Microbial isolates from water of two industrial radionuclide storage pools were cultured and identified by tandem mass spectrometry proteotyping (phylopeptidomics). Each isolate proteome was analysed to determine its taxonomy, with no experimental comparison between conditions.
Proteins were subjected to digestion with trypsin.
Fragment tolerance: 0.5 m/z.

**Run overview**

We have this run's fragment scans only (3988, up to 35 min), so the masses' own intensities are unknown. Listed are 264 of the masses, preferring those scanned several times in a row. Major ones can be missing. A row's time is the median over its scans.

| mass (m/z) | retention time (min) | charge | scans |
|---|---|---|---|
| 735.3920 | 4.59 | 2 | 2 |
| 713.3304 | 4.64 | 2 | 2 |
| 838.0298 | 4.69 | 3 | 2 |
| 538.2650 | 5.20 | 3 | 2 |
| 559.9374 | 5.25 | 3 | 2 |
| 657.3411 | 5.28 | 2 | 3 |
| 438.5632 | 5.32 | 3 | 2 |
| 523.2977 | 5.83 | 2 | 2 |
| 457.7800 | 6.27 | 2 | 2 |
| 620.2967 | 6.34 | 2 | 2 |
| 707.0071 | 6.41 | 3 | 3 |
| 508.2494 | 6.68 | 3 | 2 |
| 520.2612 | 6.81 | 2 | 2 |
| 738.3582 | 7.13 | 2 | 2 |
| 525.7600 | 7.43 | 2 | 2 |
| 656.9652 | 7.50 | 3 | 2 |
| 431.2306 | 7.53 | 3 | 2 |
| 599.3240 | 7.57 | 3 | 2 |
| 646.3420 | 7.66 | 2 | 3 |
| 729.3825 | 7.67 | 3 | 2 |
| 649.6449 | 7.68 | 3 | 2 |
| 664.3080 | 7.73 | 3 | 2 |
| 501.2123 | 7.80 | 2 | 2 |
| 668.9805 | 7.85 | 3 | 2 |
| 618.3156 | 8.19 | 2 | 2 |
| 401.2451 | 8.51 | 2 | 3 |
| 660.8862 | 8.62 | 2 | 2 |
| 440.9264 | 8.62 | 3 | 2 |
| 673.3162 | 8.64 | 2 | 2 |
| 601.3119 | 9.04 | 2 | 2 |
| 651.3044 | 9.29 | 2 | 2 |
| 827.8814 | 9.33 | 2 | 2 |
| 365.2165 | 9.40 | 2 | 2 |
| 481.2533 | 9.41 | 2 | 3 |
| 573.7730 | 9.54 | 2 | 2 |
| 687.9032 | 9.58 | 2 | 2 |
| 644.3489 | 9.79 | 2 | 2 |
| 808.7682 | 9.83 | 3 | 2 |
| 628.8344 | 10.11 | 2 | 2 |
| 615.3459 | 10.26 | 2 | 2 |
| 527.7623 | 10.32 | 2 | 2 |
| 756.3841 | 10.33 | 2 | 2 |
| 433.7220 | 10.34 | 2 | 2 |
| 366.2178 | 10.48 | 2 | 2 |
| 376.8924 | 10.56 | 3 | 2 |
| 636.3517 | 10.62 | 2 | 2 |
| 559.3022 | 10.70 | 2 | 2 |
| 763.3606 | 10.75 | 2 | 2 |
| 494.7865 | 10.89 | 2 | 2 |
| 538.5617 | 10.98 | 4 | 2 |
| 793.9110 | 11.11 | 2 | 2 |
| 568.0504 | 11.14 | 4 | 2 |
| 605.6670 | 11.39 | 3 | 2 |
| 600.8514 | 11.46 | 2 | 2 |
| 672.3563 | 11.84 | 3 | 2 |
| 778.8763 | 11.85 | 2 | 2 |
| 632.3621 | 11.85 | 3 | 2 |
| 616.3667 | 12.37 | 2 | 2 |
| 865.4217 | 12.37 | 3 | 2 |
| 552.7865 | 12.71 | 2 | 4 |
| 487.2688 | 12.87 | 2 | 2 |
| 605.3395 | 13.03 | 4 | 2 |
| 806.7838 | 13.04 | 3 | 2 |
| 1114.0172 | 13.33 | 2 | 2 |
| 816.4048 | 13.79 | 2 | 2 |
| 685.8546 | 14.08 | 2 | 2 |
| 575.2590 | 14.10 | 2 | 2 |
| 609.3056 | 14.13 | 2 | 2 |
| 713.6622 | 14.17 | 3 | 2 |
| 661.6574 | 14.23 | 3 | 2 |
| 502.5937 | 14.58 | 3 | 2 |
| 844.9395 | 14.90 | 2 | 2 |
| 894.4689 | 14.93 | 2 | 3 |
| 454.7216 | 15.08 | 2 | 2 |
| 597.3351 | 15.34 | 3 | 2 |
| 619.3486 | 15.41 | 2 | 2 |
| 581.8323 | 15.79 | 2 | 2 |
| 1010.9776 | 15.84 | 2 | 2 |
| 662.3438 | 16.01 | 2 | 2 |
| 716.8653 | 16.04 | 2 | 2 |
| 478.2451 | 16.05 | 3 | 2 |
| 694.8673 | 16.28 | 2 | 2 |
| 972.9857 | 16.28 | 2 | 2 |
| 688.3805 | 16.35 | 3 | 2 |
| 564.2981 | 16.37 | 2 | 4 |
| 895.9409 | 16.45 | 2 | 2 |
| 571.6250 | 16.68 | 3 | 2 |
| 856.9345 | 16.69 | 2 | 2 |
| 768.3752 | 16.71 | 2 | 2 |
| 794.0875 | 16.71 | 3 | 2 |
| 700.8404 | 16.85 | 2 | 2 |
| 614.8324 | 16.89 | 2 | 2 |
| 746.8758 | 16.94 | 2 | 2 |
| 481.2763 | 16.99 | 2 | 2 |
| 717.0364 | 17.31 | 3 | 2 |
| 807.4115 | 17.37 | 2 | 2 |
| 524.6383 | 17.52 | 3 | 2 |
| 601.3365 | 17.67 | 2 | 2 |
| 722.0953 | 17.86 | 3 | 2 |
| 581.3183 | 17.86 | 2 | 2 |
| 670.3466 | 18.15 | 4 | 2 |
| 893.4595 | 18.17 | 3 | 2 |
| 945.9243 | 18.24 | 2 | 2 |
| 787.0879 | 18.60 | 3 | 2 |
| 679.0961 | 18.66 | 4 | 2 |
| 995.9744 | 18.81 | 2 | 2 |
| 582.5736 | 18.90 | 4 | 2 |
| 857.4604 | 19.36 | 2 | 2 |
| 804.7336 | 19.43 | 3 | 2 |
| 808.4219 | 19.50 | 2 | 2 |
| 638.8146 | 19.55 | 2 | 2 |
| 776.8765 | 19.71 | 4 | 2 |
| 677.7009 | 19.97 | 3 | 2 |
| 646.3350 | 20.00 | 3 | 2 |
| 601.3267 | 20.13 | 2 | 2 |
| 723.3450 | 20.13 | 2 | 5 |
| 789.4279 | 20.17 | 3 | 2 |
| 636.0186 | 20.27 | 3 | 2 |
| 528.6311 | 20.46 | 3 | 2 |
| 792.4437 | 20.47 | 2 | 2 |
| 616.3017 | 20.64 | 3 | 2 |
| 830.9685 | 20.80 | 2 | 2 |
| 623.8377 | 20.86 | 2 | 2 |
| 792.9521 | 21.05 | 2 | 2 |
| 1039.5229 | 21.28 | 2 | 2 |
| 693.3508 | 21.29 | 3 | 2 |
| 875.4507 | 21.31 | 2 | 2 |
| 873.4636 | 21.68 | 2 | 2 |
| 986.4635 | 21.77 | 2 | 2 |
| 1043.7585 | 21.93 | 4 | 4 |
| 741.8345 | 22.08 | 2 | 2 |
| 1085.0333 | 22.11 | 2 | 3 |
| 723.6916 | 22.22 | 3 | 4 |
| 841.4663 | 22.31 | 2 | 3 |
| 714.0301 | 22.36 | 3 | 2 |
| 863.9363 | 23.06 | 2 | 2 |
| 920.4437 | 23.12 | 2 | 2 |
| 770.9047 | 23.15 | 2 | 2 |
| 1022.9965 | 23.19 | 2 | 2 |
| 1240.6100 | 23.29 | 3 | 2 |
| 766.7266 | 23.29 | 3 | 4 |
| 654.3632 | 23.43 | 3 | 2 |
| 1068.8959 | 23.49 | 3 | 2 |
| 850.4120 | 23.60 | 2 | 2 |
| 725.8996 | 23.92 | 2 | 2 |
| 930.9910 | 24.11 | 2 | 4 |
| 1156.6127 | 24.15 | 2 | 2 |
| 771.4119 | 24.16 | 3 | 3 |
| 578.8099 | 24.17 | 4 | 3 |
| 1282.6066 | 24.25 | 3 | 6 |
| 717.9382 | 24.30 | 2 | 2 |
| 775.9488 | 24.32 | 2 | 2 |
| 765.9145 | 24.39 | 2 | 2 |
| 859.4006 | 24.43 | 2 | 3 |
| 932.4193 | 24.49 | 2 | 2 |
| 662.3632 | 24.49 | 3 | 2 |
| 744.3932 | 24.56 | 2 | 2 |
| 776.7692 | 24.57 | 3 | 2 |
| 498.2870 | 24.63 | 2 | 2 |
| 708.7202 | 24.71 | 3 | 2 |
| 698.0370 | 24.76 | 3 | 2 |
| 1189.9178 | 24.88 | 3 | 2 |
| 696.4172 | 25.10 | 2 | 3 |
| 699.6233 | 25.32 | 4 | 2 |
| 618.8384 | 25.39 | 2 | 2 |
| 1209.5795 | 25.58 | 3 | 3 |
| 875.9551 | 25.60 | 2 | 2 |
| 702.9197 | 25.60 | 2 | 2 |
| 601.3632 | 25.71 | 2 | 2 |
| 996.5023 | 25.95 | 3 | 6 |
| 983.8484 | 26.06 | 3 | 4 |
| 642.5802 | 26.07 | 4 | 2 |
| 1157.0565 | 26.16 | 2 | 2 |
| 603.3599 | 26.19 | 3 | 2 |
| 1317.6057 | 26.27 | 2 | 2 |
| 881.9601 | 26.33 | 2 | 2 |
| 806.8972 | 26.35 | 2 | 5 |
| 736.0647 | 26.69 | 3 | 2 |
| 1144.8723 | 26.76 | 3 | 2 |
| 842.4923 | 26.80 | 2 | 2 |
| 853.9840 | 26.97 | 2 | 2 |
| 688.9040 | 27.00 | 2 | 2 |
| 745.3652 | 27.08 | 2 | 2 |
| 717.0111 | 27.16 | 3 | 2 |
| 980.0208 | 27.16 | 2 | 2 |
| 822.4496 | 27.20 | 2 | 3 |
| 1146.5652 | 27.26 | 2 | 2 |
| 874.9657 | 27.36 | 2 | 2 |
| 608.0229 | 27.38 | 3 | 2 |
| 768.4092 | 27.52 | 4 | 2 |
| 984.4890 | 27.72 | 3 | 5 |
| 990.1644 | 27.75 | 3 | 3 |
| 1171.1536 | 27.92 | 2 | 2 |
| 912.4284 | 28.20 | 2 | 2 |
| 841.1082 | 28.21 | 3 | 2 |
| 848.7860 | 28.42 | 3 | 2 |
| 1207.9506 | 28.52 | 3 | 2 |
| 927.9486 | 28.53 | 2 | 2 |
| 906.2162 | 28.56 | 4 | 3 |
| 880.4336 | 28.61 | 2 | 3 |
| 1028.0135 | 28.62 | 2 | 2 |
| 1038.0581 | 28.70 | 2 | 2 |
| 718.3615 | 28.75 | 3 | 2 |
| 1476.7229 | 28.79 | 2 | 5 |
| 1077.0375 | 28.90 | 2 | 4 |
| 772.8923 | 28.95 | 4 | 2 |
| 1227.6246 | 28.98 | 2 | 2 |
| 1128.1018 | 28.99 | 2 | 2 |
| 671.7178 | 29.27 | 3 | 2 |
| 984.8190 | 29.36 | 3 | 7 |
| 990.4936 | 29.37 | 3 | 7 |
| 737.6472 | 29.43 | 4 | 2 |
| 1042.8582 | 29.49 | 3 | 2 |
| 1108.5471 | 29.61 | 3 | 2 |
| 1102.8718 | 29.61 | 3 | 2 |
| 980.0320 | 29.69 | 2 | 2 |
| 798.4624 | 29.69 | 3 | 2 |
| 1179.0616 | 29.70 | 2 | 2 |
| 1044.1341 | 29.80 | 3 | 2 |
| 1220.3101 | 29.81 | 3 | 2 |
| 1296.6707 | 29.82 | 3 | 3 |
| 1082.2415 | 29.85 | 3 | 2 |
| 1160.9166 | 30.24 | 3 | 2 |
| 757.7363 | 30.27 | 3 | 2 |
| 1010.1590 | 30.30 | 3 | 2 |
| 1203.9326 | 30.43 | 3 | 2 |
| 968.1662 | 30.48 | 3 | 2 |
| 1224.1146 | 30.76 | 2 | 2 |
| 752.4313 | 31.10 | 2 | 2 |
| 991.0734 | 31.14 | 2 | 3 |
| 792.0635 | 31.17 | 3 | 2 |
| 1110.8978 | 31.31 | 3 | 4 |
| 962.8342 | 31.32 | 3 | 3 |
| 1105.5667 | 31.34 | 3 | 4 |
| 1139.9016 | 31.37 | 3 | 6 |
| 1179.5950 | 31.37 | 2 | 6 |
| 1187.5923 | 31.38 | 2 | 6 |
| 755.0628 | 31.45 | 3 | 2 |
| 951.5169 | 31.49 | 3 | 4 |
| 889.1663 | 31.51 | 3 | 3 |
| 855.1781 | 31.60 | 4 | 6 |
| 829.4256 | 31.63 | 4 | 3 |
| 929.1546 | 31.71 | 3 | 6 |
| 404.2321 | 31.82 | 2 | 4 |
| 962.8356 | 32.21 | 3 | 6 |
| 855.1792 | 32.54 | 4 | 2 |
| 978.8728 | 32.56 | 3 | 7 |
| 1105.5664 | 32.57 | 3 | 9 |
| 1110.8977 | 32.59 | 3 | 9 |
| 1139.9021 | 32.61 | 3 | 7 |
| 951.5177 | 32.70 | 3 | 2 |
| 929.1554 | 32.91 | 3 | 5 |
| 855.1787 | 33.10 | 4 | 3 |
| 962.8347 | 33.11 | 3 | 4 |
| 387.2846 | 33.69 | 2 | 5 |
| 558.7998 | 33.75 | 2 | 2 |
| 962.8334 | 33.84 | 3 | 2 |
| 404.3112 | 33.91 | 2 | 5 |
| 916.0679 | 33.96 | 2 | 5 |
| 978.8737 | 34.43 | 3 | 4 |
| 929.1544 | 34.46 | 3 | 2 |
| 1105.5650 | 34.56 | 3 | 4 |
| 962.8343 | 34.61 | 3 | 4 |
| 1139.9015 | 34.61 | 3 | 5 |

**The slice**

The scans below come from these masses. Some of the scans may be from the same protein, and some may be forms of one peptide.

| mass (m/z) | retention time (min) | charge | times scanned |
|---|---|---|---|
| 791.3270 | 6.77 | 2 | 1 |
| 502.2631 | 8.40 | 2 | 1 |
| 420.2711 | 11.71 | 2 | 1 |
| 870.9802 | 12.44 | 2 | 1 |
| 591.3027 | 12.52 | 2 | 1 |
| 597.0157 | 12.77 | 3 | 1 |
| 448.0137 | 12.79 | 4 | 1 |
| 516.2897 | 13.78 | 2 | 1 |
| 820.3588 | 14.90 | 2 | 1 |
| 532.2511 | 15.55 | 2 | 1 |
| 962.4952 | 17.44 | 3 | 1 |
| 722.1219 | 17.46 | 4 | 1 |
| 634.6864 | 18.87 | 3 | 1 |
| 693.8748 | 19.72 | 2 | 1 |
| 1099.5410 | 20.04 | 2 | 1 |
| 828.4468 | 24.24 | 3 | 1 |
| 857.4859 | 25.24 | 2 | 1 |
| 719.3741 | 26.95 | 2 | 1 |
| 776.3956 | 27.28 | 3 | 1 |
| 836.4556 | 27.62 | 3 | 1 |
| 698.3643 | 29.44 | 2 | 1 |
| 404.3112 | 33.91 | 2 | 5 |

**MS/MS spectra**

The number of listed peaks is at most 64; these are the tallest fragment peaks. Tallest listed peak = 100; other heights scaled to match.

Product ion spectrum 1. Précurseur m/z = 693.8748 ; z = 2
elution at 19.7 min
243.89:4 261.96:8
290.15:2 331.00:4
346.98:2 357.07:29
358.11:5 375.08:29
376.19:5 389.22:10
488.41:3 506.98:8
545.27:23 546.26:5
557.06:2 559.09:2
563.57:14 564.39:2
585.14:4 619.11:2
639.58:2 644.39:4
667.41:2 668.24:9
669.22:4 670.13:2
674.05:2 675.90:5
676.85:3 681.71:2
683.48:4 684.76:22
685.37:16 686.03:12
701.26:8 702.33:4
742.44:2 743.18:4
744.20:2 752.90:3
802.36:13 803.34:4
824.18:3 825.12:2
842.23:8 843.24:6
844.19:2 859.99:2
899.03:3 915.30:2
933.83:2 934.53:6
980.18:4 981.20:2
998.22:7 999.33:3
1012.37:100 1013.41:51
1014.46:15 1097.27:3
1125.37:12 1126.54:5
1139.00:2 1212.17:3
Fragment assignments:
y2+: 290.15
y3+: 389.22
y5+: 545.27
y6+: 644.39
y7+: 701.26
y8+: 802.36
y9+: 915.30
y10+: 1012.37
y10++: 506.98
y11+: 1125.37
y11++: 563.57
b2+: 261.96
b3+: 375.08
b5+: 585.14
b7+: 743.18
b8+: 842.23
b10+: 998.22
b2-H2O+: 243.89
b3-H2O+: 357.07
b6-H2O+: 668.24
b8-H2O+: 824.18
a3+: 346.98
a5+: 557.06
precursor-H2O++: 684.76
b3-H2O+ isotope: 358.11
b3+ isotope: 376.19
y5+ isotope: 546.26
b6-H2O+ isotope: 669.22
y7+ isotope: 702.33
b7+ isotope: 744.20
y8+ isotope: 803.34
b10+ isotope: 999.33
y10+ isotope: 1013.41
y11+ isotope: 1126.54
Plausible peptides:
1) C(+57.02)TLPLTGVGVVDR, confident
Protein: 3-oxoacid CoA-transferase subunit B (scoB, A0A1C0XKN0, Ralstonia pickettii)

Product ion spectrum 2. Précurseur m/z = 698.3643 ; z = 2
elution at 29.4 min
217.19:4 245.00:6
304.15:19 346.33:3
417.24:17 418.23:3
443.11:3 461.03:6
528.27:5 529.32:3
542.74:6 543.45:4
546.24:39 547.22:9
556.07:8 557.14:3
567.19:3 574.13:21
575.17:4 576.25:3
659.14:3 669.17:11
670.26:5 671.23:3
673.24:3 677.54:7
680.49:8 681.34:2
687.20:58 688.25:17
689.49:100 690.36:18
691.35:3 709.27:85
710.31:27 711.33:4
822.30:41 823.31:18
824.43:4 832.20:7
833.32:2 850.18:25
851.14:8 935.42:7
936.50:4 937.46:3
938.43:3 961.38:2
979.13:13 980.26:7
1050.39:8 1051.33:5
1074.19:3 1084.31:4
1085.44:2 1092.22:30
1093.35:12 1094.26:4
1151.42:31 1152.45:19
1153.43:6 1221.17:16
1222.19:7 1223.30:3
Fragment assignments:
y2+: 304.15
y3+: 417.24
y4+: 546.24
y5+: 709.27
y6+: 822.30
y7+: 935.42
y8+: 1050.39
y9+: 1151.42
b2+: 245.00
b4+: 461.03
b5+: 574.13
b6+: 687.20
b7+: 850.18
b8+: 979.13
b9+: 1092.22
y4-H2O+: 528.27
b4-H2O+: 443.11
b5-H2O+: 556.07
b6-H2O+: 669.17
b7-H2O+: 832.20
b8-H2O+: 961.38
precursor-H2O++: 689.49
y3+ isotope: 418.23
y4+ isotope: 547.22
b5-H2O+ isotope: 557.14
b5+ isotope: 575.17
b6-H2O+ isotope: 670.26
b6+ isotope: 688.25
y5+ isotope: 710.31
y6+ isotope: 823.31
b7-H2O+ isotope: 833.32
b7+ isotope: 851.14
y7+ isotope: 936.50
b8+ isotope: 980.26
y8+ isotope: 1051.33
b9+ isotope: 1093.35
y9+ isotope: 1152.45
Plausible peptides:
1) MLTDLLYELER, confident
Protein: Thiolase family protein (DEE74_13380, A0A9Q2GYQ4, Ralstonia pickettii)

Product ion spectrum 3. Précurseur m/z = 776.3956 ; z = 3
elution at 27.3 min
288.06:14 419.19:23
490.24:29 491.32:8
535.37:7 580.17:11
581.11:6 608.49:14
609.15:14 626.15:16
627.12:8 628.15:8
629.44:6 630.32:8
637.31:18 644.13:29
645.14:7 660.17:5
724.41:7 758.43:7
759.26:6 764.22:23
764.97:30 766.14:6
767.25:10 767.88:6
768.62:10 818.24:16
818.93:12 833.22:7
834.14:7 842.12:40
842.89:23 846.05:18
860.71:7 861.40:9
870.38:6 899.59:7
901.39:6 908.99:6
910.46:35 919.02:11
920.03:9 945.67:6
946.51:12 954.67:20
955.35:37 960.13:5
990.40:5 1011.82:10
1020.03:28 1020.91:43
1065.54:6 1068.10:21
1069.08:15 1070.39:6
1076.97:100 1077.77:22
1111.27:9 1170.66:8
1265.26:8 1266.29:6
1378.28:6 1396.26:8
Fragment assignments:
y2+: 288.06
y3+: 419.19
y4+: 490.24
y5+: 637.31
y16++: 842.12
b11++: 535.37
b12++: 609.15
b17++: 846.05
b19++: 955.35
b20++: 1020.91
b21++: 1076.97
b18-H2O++: 910.46
b21-H2O++: 1068.10
y4+ isotope: 491.32
Plausible peptides:
1) QTVTTLPGSAIFGSDQSFAMIR, fairly confident
Protein: 3-oxoacid CoA-transferase subunit B (scoB, A0A1C0XKN0, Ralstonia pickettii)

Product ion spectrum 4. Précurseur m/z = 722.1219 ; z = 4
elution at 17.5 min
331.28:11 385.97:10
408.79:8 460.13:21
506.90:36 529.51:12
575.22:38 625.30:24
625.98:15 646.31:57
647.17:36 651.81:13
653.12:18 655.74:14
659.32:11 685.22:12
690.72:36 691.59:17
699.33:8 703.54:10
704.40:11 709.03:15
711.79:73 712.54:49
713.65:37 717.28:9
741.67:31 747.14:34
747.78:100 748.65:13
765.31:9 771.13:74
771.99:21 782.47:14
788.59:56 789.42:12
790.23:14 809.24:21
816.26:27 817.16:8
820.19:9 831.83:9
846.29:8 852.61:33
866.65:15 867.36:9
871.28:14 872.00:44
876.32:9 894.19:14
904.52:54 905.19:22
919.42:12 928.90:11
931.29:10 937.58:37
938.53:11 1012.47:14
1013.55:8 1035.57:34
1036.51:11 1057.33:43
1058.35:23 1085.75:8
Fragment assignments:
y3+: 331.28
y4+: 460.13
y5+: 575.22
y6+: 646.31
y7+: 717.28
y8+: 816.26
y10+: 1012.47
y10++: 506.90
y13++: 655.74
b14++: 788.59
b16++: 894.19
b17++: 937.58
b19++: 1035.57
b19+++: 690.72
b22+++: 771.13
b24+++: 852.61
b26+++: 904.52
y7-H2O+: 699.33
y8++ or b7-H2O++: 408.79
y8+ isotope: 817.16
y10+ isotope: 1013.55
Plausible peptides:
1) IKDQLVHLTEDPADPNSPVVAADEGVR, confident
Protein: Thiolase family protein (DEE74_13380, A0A9Q2GYQ4, Ralstonia pickettii)

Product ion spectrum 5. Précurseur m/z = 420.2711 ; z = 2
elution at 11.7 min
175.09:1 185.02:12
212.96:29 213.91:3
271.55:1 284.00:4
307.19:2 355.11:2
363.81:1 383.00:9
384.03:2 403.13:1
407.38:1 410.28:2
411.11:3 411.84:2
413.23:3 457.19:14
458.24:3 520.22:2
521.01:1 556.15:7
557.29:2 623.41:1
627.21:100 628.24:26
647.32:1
Fragment assignments:
y4+: 457.19
y5+: 556.15
y6+: 627.21
b2+: 212.96
b3+: 284.00
b4+: 383.00
a2+: 185.02
precursor-H2O++: 411.11
b4+ isotope: 384.03
y4+ isotope: 458.24
y5+ isotope: 557.29
y6+ isotope: 628.24
Plausible peptides:
1) LVAVPVNK, confident
Protein: Inorganic pyrophosphatase (ppa, A0A1C0XDN8, Ralstonia pickettii)

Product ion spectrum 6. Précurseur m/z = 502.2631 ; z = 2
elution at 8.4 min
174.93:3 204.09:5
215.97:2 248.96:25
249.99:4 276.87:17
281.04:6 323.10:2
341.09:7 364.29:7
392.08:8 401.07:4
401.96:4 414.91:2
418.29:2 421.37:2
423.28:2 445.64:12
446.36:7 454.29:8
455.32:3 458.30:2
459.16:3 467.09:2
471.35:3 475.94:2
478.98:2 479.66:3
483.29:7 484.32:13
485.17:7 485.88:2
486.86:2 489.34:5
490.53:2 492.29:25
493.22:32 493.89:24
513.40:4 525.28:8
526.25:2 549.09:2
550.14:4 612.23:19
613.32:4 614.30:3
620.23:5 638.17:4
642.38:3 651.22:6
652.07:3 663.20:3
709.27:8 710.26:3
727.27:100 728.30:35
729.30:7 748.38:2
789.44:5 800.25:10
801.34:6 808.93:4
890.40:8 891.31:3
Fragment assignments:
y2+: 204.09
y3+: 341.09
y4+: 454.29
y5+: 525.28
y6+: 612.23
y7+: 727.27
y8+: 890.40
y8++: 445.64
b2+: 276.87
b3+: 392.08
b4+: 478.98
b5+: 550.14
b6+: 663.20
b7+: 800.25
y3-H2O+: 323.10
y7-H2O+: 709.27
a2+: 248.96
precursor-H2O++: 493.22
y4+ isotope: 455.32
y5+ isotope: 526.25
y6+ isotope: 613.32
y7+ isotope: 728.30
b7+ isotope: 801.34
y8+ isotope: 891.31
Plausible peptides:
1) LYDSALHGK, confident
Protein: C-type cytochrome (DEE74_24960, A0A2P4RFH7, Ralstonia pickettii)

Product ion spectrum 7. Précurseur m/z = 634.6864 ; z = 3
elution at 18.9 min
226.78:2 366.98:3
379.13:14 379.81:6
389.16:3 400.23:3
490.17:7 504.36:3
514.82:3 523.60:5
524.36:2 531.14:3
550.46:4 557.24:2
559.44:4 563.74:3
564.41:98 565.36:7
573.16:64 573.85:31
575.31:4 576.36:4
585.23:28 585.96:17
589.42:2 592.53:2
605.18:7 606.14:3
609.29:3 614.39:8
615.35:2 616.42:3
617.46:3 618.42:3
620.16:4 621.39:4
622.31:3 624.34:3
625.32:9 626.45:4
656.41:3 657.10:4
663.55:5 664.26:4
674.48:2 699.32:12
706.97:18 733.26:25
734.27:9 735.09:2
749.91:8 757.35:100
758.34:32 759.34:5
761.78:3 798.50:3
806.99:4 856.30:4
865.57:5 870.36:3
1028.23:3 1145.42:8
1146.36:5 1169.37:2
Fragment assignments:
y3+: 389.16
y4+: 490.17
y7+: 757.35
y7++: 379.13
y8+: 856.30
y11+: 1169.37
y11++: 585.23
b7+: 620.16
b8+: 733.26
b12+: 1145.42
b12++: 573.16
b15++: 706.97
b17++: 806.99
b12-H2O++: 564.41
b8+ isotope: 734.27
y7+ isotope: 758.34
b12+ isotope: 1146.36
Plausible peptides:
1) HAVLAAGLPESVPAVTVDR, confident
Protein: Thiolase family protein (DEE74_13380, A0A9Q2GYQ4, Ralstonia pickettii)

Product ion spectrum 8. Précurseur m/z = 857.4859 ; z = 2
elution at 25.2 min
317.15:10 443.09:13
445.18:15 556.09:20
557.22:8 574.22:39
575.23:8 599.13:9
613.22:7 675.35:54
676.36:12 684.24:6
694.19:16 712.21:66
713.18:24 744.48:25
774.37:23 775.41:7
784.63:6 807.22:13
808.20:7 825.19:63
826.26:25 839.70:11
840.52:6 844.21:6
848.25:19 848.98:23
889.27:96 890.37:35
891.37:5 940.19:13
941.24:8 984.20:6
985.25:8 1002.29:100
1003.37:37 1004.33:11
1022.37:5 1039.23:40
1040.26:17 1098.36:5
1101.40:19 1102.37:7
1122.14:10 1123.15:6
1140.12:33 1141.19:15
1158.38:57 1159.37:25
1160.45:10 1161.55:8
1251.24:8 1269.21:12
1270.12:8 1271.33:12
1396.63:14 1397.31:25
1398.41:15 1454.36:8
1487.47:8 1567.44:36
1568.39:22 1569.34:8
Fragment assignments:
y3+: 317.15
y5+: 574.22
y6+: 675.35
y7+: 774.37
y8+: 889.27
y9+: 1002.29
y10+: 1101.40
y11+: 1158.38
y12+: 1271.33
y14+: 1487.47
y14++: 744.48
b4+: 443.09
b5+: 556.09
b6+: 613.22
b7+: 712.21
b8+: 825.19
b9+: 940.19
b10+: 1039.23
b13+: 1397.31
b14+: 1454.36
b15+: 1567.44
y9-H2O+: 984.20
y9-NH3+: 985.25
b7-H2O+: 694.19
b8-H2O+: 807.22
b10-NH3+: 1022.37
a7+: 684.24
y4+ or y8++: 445.18
precursor-H2O++: 848.25
b5+ isotope: 557.22
y5+ isotope: 575.23
y6+ isotope: 676.36
b7+ isotope: 713.18
y7+ isotope: 775.41
b8-H2O+ isotope: 808.20
b8+ isotope: 826.26
y8+ isotope: 890.37
b9+ isotope: 941.24
y9+ isotope: 1003.37
b10+ isotope: 1040.26
y10+ isotope: 1102.37
y11+ isotope: 1159.37
b13+ isotope: 1398.41
b15+ isotope: 1568.39
Plausible peptides:
1) IITDLGVIDVTEQGLK, confident
Protein: 3-oxoacid CoA-transferase subunit B (scoB, A0A1C0XKN0, Ralstonia pickettii)

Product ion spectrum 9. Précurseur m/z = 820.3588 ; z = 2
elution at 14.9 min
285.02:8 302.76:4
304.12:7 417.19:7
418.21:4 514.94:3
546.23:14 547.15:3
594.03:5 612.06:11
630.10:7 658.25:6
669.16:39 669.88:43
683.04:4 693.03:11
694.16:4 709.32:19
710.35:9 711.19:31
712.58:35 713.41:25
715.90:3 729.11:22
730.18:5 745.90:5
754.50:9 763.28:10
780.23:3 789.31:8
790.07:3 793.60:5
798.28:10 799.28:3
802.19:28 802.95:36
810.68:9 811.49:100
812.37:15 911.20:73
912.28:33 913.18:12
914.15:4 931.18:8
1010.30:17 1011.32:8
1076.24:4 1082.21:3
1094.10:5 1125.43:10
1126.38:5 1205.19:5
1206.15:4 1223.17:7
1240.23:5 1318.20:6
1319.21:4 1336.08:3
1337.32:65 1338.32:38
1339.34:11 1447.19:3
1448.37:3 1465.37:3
Fragment assignments:
y2+: 304.12
y3+: 417.19
y4+: 546.23
y5+: 709.32
y7+: 911.20
y8+: 1010.30
y9+: 1125.43
y10+: 1240.23
y11+: 1337.32
y11++: 669.16
y12++: 712.58
y13++: 763.28
b6+: 514.94
b7+: 630.10
b8+: 729.11
b10+: 931.18
b11+: 1094.10
b12+: 1223.17
b14+: 1465.37
b4-H2O+: 285.02
b7-H2O+: 612.06
b8-H2O+: 711.19
b9-H2O+: 798.28
b11-H2O+: 1076.24
b12-H2O+: 1205.19
precursor-H2O++: 811.49
y4+ isotope: 547.15
y5+ isotope: 710.35
b8+ isotope: 730.18
b9-H2O+ isotope: 799.28
y7+ isotope: 912.28
y8+ isotope: 1011.32
y9+ isotope: 1126.38
b12-H2O+ isotope: 1206.15
y11+ isotope: 1338.32
Plausible peptides:
1) GGTSPDDVSDYEIER, confident
Protein: C-type cytochrome (DEE74_24960, A0A2P4RFH7, Ralstonia pickettii)

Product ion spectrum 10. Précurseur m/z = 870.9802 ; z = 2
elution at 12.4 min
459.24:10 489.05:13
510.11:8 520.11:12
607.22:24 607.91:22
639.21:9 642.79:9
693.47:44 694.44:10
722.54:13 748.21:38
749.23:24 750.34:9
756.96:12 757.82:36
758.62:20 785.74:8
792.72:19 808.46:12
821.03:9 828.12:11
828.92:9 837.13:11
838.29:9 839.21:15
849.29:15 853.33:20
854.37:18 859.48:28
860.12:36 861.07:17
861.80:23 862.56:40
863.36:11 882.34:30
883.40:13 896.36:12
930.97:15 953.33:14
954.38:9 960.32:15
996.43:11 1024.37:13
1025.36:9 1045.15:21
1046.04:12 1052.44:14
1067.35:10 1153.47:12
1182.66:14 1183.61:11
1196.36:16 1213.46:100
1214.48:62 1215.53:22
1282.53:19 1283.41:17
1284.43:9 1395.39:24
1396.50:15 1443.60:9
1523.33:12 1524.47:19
Fragment assignments:
y4+: 459.24
y8+: 960.32
y11+: 1213.46
y12++: 642.79
y13++: 693.47
y14++: 757.82
b10+: 1024.37
b11+: 1153.47
b12+: 1282.53
b5-H2O+: 510.11
b6-H2O+ or y11++: 607.22
precursor-H2O++: 861.80
b10+ isotope: 1025.36
y11+ isotope: 1214.48
b12+ isotope: 1283.41
Plausible peptides:
1) LIETAPGVSREEIQAK, confident
Protein: 3-oxoacid CoA-transferase subunit B (scoB, A0A1C0XKN0, Ralstonia pickettii)

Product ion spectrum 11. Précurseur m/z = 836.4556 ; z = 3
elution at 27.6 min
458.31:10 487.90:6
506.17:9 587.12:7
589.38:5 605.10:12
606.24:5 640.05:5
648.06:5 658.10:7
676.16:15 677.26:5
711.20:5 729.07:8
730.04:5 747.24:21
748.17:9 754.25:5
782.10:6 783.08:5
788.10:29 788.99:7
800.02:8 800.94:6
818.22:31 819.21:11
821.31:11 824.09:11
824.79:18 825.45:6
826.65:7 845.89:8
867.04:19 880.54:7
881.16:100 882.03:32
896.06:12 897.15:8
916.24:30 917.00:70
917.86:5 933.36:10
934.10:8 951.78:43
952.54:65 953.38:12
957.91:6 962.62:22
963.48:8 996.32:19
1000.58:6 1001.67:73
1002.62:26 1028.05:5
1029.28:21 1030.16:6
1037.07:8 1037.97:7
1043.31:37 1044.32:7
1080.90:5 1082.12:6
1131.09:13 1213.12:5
Fragment assignments:
y14++: 788.10
y16++: 881.16
y17++: 916.24
y19++: 1001.67
y20++: 1037.07
y22++: 1131.09
b5+: 506.17
b6+: 605.10
b7+: 676.16
b8+: 747.24
b10+: 933.36
b6-H2O+: 587.12
b21-H2O++: 1043.31
b9+ or y7+: 818.22
y18++ or b19++: 951.78
b7+ isotope: 677.26
b8+ isotope: 748.17
Plausible peptides:
1) FVSTAVAAADPVIQFTAVLDSTRK, fairly confident
Protein: Thiolase family protein (DEE74_13380, A0A9Q2GYQ4, Ralstonia pickettii)

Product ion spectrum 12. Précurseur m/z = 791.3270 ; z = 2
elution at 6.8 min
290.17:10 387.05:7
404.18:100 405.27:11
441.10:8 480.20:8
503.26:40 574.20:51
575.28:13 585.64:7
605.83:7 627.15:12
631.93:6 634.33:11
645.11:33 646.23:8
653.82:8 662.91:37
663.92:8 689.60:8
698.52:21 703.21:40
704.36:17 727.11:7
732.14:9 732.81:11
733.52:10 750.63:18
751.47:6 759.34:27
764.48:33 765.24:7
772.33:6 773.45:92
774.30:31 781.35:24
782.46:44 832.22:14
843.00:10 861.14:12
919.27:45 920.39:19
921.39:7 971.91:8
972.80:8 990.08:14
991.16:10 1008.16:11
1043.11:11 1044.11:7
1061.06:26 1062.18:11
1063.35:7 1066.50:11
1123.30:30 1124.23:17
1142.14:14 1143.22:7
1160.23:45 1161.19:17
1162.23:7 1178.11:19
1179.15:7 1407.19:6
Fragment assignments:
y2+: 290.17
y3+: 404.18
y4+: 503.26
y5+: 574.20
y6+: 703.21
y7+: 832.22
y8+: 919.27
y9+: 1066.50
y10+: 1123.30
y11++: 605.83
y12++: 634.33
y14++: 698.52
b11+: 1008.16
b13+: 1178.11
b15+: 1407.19
y3-NH3+: 387.05
y13-H2O++: 653.82
b6-H2O+: 441.10
b8-H2O+: 645.11
b9-H2O+: 732.14
b10-H2O+: 861.14
b13-H2O+: 1160.23
y13++ or b8+: 662.91
precursor-H2O++: 782.46
y3+ isotope: 405.27
y5+ isotope: 575.28
b8-H2O+ isotope: 646.23
y6+ isotope: 704.36
y8+ isotope: 920.39
y10+ isotope: 1124.23
b13-H2O+ isotope: 1161.19
b13+ isotope: 1179.15
Plausible peptides:
1) EGAGGSGM(+15.99)SEEAVNDR, confident
Protein: C-type cytochrome (DEE74_24960, A0A2P4RFH7, Ralstonia pickettii)

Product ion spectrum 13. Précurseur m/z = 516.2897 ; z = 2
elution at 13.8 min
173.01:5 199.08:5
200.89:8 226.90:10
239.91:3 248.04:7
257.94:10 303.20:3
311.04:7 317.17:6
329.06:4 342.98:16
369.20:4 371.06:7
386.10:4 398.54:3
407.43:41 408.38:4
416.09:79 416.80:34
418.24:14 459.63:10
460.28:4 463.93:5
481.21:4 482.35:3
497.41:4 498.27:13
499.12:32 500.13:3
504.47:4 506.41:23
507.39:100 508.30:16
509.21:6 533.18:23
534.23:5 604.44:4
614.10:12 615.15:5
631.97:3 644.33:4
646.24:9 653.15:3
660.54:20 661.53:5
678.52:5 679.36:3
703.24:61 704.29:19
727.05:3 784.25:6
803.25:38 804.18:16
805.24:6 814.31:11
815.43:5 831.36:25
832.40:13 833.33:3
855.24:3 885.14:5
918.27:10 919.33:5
Fragment assignments:
y2+: 248.04
y4+: 418.24
y5+: 533.18
y6+: 646.24
y7+: 703.24
y8+: 831.36
y8++: 416.09
y9+: 918.27
y9++: 459.63
b3+: 329.06
b4+: 386.10
b5+: 499.12
b6+: 614.10
b8+: 784.25
y8-NH3+: 814.31
b3-H2O+: 311.04
b5-H2O+: 481.21
b7-H2O+: 653.15
a2+: 173.01
precursor-H2O++: 507.39
b5+ isotope: 500.13
y5+ isotope: 534.23
b6+ isotope: 615.15
y7+ isotope: 704.29
y8-NH3+ isotope: 815.43
y8+ isotope: 832.40
y9+ isotope: 919.33
Plausible peptides:
1) LSQGLDGLTK, confident
Protein: C-type cytochrome (DEE74_24960, A0A2P4RFH7, Ralstonia pickettii)

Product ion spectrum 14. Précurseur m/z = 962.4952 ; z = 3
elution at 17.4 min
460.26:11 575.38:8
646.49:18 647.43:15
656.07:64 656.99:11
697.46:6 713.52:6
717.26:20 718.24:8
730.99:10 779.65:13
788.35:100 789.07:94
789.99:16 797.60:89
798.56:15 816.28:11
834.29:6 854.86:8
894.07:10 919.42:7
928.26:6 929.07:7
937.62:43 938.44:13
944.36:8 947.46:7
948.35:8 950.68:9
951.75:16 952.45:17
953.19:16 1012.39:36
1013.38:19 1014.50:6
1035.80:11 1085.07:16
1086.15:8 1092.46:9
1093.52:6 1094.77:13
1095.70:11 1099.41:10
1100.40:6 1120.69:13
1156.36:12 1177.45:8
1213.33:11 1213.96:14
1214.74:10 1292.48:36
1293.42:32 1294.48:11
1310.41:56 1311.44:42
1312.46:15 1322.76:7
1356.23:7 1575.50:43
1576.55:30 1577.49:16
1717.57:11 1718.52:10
The same neutral mass as scan 4, at another charge and at about the same time. The peaks in common include that scan's b17++, b19++, y4+, y5+, y7+, y8+, y10+ and y13++.
Fragment assignments:
y4+: 460.26
y5+: 575.38
y7+: 717.26
y8+: 816.28
y10+: 1012.39
y11+: 1099.41
y13+: 1310.41
y13++: 656.07
y14++: 713.52
y16++: 797.60
y17++: 854.86
y21++: 1094.77
y25++: 1322.76
b6+: 697.46
b7+: 834.29
b8+: 947.46
b10+: 1177.45
b11+: 1292.48
b13++: 730.99
b14+: 1575.50
b14++: 788.35
b16++: 894.07
b17++: 937.62
b19++: 1035.80
b20++: 1085.07
b21++: 1120.69
b22++: 1156.36
b23++: 1213.96
b26++: 1356.23
b17-H2O++: 928.26
y7+ isotope: 718.24
y10+ isotope: 1013.38
y11+ isotope: 1100.40
b11+ isotope: 1293.42
y13+ isotope: 1311.44
b14+ isotope: 1576.55
Plausible peptides:
1) IKDQLVHLTEDPADPNSPVVAADEGVR, confident
Protein: Thiolase family protein (DEE74_13380, A0A9Q2GYQ4, Ralstonia pickettii)

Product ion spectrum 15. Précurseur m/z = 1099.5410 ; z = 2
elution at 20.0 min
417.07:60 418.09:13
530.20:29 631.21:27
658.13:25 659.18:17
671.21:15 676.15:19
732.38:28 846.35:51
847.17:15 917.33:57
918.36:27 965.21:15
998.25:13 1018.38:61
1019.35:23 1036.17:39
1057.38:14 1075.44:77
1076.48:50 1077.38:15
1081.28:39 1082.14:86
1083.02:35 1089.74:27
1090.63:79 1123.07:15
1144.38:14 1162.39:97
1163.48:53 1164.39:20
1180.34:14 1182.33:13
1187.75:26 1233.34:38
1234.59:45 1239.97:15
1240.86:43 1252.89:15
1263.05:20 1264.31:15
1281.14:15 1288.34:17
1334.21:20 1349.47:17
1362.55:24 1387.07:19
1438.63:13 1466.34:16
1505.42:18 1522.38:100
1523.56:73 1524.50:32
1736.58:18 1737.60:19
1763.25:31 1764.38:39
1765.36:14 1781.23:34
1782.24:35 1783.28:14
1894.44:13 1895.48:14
Fragment assignments:
y3+: 417.07
y4+: 530.20
y5+: 631.21
y6+: 732.38
y7+: 846.35
y8+: 917.33
y9+: 1018.38
y10+: 1075.44
y11+: 1162.39
y12+: 1233.34
y13+: 1362.55
y14+: 1522.38
y16+: 1736.58
b6+: 676.15
b8+: 965.21
b9+: 1036.17
b11+: 1180.34
y10-H2O+: 1057.38
y11-H2O+: 1144.38
b6-H2O+: 658.13
b12-NH3+: 1264.31
precursor-H2O++: 1090.63
y3+ isotope: 418.09
y7+ isotope: 847.17
y8+ isotope: 918.36
y10+ isotope: 1076.48
y11+ isotope: 1163.48
y14+ isotope: 1523.56
y16+ isotope: 1737.60
Plausible peptides:
1) YGLQTIC(+57.02)EASGTANTTIIER, confident
Protein: Thiolase family protein (DEE74_13380, A0A9Q2GYQ4, Ralstonia pickettii)

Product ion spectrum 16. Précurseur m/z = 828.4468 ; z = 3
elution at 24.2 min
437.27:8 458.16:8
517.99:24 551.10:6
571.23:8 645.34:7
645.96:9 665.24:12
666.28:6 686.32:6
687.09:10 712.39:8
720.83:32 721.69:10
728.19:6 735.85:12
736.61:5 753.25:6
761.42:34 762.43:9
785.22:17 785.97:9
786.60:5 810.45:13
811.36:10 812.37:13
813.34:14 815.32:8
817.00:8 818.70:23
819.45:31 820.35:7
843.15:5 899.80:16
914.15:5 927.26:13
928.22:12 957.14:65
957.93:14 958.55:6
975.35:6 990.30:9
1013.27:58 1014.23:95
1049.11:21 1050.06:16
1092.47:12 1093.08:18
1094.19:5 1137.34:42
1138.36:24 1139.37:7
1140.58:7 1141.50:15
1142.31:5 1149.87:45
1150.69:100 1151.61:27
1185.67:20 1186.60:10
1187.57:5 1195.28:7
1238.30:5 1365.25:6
Fragment assignments:
y13++: 735.85
y16++: 899.80
y17++: 957.14
y19++: 1049.11
y20++: 1093.08
y21++: 1149.87
y22++: 1185.67
b6+: 571.23
b8+: 815.32
b13++: 665.24
b5+ or y12+++: 458.16
b10+ or y18++: 1013.27
Plausible peptides:
1) IADSALDEVVVTDTIPLREDAIK, fairly confident
Protein: Ribose-phosphate pyrophosphokinase (prs, A0A1C0XGF6, Ralstonia pickettii)

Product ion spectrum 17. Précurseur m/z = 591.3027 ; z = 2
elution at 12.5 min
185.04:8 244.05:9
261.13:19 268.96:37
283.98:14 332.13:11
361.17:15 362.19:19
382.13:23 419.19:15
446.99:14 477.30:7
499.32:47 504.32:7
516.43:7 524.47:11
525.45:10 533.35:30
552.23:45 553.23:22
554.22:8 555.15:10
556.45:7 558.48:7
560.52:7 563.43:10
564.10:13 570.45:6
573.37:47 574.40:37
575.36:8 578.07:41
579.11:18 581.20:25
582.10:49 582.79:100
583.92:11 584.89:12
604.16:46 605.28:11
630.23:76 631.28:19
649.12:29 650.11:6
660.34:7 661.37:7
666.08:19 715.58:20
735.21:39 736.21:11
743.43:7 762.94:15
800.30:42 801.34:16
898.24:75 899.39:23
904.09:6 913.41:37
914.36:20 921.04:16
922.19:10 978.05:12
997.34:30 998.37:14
Fragment assignments:
y3+: 261.13
y4+: 332.13
y5+: 419.19
y6+: 533.35
y7+: 604.16
y8+: 735.21
y9+: 898.24
y10+: 997.34
y10++: 499.32
b2+: 185.04
b3+: 283.98
b4+: 446.99
b5+: 578.07
b6+: 649.12
y3-NH3+: 244.05
precursor-H2O++: 582.10
b5+ isotope: 579.11
y7+ isotope: 605.28
b6+ isotope: 650.11
y8+ isotope: 736.21
y9+ isotope: 899.39
y10+ isotope: 998.37
Plausible peptides:
1) AIVYMANSAGGK, confident
Protein: C-type cytochrome (DEE74_24960, A0A2P4RFH7, Ralstonia pickettii)

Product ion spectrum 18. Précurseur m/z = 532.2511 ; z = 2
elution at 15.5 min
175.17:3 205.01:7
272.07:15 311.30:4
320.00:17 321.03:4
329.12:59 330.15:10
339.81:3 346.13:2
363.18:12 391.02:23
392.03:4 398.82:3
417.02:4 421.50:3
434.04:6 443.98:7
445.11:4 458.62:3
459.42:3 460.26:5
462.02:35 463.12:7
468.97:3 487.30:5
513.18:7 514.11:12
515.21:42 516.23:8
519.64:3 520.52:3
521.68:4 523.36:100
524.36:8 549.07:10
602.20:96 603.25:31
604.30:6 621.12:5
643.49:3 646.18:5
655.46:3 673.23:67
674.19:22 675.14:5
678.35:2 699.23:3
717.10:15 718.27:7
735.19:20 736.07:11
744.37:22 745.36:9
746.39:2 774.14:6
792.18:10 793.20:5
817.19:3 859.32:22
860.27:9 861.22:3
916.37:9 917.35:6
Fragment assignments:
y2+: 272.07
y3+: 329.12
y4+: 515.21
y5+: 602.20
y6+: 673.23
y7+: 744.37
y8+: 859.32
y9+: 916.37
y9++: 458.62
b2+: 205.01
b3+: 320.00
b4+: 391.02
b5+: 462.02
b6+: 549.07
b7+: 735.19
b8+: 792.18
b7-H2O+: 717.10
b8-H2O+: 774.14
precursor-H2O++: 523.36
b4+ isotope: 392.03
b5+ isotope: 463.12
y4+ isotope: 516.23
y5+ isotope: 603.25
y6+ isotope: 674.19
b7-H2O+ isotope: 718.27
b7+ isotope: 736.07
y7+ isotope: 745.36
b8+ isotope: 793.20
y8+ isotope: 860.27
y9+ isotope: 917.35
Plausible peptides:
1) FGDAASWGPR, confident
Protein: C-type cytochrome (DEE74_24960, A0A2P4RFH7, Ralstonia pickettii)

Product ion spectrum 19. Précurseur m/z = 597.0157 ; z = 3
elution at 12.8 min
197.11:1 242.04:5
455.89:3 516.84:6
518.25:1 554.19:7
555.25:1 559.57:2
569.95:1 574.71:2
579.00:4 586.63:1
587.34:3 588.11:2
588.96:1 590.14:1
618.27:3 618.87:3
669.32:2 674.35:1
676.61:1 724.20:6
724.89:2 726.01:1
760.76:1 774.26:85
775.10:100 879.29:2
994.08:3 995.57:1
Fragment assignments:
y5+: 554.19
y8++: 455.89
y14++: 774.26
y14+++: 516.84
b2+: 242.04
b8+: 879.29
b11++: 618.27
b13++: 724.20
y5+ isotope: 555.25
Plausible peptides:
1) IKPVAQLELKDPNAPR, fairly confident
Protein: C-type cytochrome (DEE74_24960, A0A2P4RFH7, Ralstonia pickettii)

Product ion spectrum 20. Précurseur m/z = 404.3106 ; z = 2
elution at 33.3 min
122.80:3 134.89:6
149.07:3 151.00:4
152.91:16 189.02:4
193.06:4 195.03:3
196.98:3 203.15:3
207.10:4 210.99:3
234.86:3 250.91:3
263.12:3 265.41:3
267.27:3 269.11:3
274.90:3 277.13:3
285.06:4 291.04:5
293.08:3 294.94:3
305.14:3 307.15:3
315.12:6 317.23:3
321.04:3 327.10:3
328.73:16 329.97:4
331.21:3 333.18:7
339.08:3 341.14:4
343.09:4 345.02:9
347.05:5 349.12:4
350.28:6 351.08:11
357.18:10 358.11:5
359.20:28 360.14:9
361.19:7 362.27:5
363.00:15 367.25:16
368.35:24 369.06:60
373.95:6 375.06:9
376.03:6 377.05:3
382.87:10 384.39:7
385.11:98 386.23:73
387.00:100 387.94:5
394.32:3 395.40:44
Fragment assignments: none made
Plausible peptides: not identified

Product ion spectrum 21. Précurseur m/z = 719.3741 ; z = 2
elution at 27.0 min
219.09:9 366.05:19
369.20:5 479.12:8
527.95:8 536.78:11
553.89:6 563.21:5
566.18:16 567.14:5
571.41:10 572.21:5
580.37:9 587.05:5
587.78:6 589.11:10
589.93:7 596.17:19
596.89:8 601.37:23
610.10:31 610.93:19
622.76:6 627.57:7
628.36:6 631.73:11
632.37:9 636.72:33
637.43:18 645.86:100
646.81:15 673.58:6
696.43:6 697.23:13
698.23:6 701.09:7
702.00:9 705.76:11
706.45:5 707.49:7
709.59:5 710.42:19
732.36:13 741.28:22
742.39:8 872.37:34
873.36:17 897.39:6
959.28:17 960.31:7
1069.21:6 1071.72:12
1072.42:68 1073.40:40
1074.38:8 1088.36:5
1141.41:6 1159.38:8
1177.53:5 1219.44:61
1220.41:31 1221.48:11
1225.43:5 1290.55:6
Fragment assignments:
y2+: 219.09
y3+: 366.05
y4+: 479.12
y5+: 566.18
y6+: 697.23
y8+: 897.39
y11+: 1225.43
b3+: 369.20
b7+: 741.28
b8+: 872.37
b9+: 959.28
b10+: 1072.42
b10++: 536.78
b11+: 1219.44
b12+: 1290.55
b12++: 645.86
b11++ or b6-H2O+: 610.10
precursor-H2O++: 710.42
y5+ isotope: 567.14
y6+ isotope: 698.23
b7+ isotope: 742.39
b8+ isotope: 873.36
b9+ isotope: 960.31
b10+ isotope: 1073.40
b11+ isotope: 1220.41
Plausible peptides:
1) IVRGDSIMSLFAE, confident
Protein: Ribose-phosphate pyrophosphokinase (prs, A0A1C0XGF6, Ralstonia pickettii)

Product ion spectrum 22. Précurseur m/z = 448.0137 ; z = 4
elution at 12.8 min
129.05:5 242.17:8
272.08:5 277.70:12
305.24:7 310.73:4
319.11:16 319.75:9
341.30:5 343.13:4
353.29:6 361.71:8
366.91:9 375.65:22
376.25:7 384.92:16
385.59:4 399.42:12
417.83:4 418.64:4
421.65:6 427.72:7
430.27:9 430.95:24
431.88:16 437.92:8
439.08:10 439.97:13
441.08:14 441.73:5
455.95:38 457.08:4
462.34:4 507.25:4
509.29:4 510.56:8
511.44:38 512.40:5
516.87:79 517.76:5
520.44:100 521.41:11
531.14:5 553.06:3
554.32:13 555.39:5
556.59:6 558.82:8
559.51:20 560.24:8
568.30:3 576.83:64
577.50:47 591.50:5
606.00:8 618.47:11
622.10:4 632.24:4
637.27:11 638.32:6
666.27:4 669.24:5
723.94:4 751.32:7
Same neutral mass as scan 19, at another charge and at about the same time. The peaks in common include that scan's b2+, b11++, b13++, y5+, y8++ and y14+++.
Fragment assignments:
y2+: 272.08
y3+: 343.13
y5+: 554.32
y5++: 277.70
y6+: 669.24
y7++: 399.42
y8++: 455.95
y9++: 520.44
y10++: 576.83
y10+++: 384.92
y14+++: 516.87
y15+++: 559.51
b2+: 242.17
b5+: 509.29
b6+: 637.27
b6++: 319.11
b7++: 375.65
b11++: 618.47
b13++: 723.94
y4-H2O+ or b12-H2O+++: 439.08
b8++ or y4-NH3+: 439.97
y5+ isotope: 555.39
b6+ isotope: 638.32
Plausible peptides:
1) IKPVAQLELKDPNAPR, confident
Protein: C-type cytochrome (DEE74_24960, A0A2P4RFH7, Ralstonia pickettii)

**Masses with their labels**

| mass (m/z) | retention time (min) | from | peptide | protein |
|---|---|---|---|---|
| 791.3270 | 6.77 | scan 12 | EGAGGSGM(+15.99)SEEAVNDR | C-type cytochrome (A0A2P4RFH7) |
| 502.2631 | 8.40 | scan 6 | LYDSALHGK | C-type cytochrome (A0A2P4RFH7) |
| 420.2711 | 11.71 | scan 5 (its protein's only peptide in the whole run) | LVAVPVNK | ppa (rests on one peptide) |
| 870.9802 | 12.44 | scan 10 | LIETAPGVSREEIQAK | scoB |
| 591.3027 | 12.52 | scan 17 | AIVYMANSAGGK | C-type cytochrome (A0A2P4RFH7) |
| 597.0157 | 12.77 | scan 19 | IKPVAQLELKDPNAPR | C-type cytochrome (A0A2P4RFH7) |
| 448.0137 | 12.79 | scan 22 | IKPVAQLELKDPNAPR | C-type cytochrome (A0A2P4RFH7) |
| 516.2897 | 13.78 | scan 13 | LSQGLDGLTK | C-type cytochrome (A0A2P4RFH7) |
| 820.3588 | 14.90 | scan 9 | GGTSPDDVSDYEIER | C-type cytochrome (A0A2P4RFH7) |
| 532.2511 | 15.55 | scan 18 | FGDAASWGPR | C-type cytochrome (A0A2P4RFH7) |
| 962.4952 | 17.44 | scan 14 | IKDQLVHLTEDPADPNSPVVAADEGVR | Thiolase family protein (A0A9Q2GYQ4) |
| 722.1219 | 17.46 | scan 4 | IKDQLVHLTEDPADPNSPVVAADEGVR | Thiolase family protein (A0A9Q2GYQ4) |
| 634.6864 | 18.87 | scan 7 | HAVLAAGLPESVPAVTVDR | Thiolase family protein (A0A9Q2GYQ4) |
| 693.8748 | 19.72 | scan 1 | C(+57.02)TLPLTGVGVVDR | scoB |
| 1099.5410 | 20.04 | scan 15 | YGLQTIC(+57.02)EASGTANTTIIER | Thiolase family protein (A0A9Q2GYQ4) |
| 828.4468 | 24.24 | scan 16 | IADSALDEVVVTDTIPLREDAIK | prs |
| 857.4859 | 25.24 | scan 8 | IITDLGVIDVTEQGLK | scoB |
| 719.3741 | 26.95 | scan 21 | IVRGDSIMSLFAE | prs |
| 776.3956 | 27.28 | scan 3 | QTVTTLPGSAIFGSDQSFAMIR | scoB |
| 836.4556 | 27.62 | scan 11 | FVSTAVAAADPVIQFTAVLDSTRK | Thiolase family protein (A0A9Q2GYQ4) |
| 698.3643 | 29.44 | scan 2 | MLTDLLYELER | Thiolase family protein (A0A9Q2GYQ4) |
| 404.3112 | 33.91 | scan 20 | no label | - |

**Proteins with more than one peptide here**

- Scans 1, 3, 8 and 10: 4 peptides of 3-oxoacid CoA-transferase subunit B (scoB, A0A1C0XKN0, Ralstonia pickettii). These scans cover residues 71-92 and 161-205 of its 211 residues.
- Scans 2, 4, 7, 11, 14 and 15: 5 peptides of Thiolase family protein (DEE74_13380, A0A9Q2GYQ4, Ralstonia pickettii). These scans cover residues 71-89, 194-220, 275-298, 357-367 and 372-391 of its 393 residues.
- Scans 6, 9, 12, 13, 17, 18, 19 and 22: 7 peptides of C-type cytochrome (DEE74_24960, A0A2P4RFH7, Ralstonia pickettii). These scans cover residues 47-78, 105-124, 137-163 and 262-270 of its 298 residues.
- Scans 16 and 21: 2 peptides of Ribose-phosphate pyrophosphokinase (prs, A0A1C0XGF6, Ralstonia pickettii). These scans cover residues 262-284 and 304-316 of its 316 residues.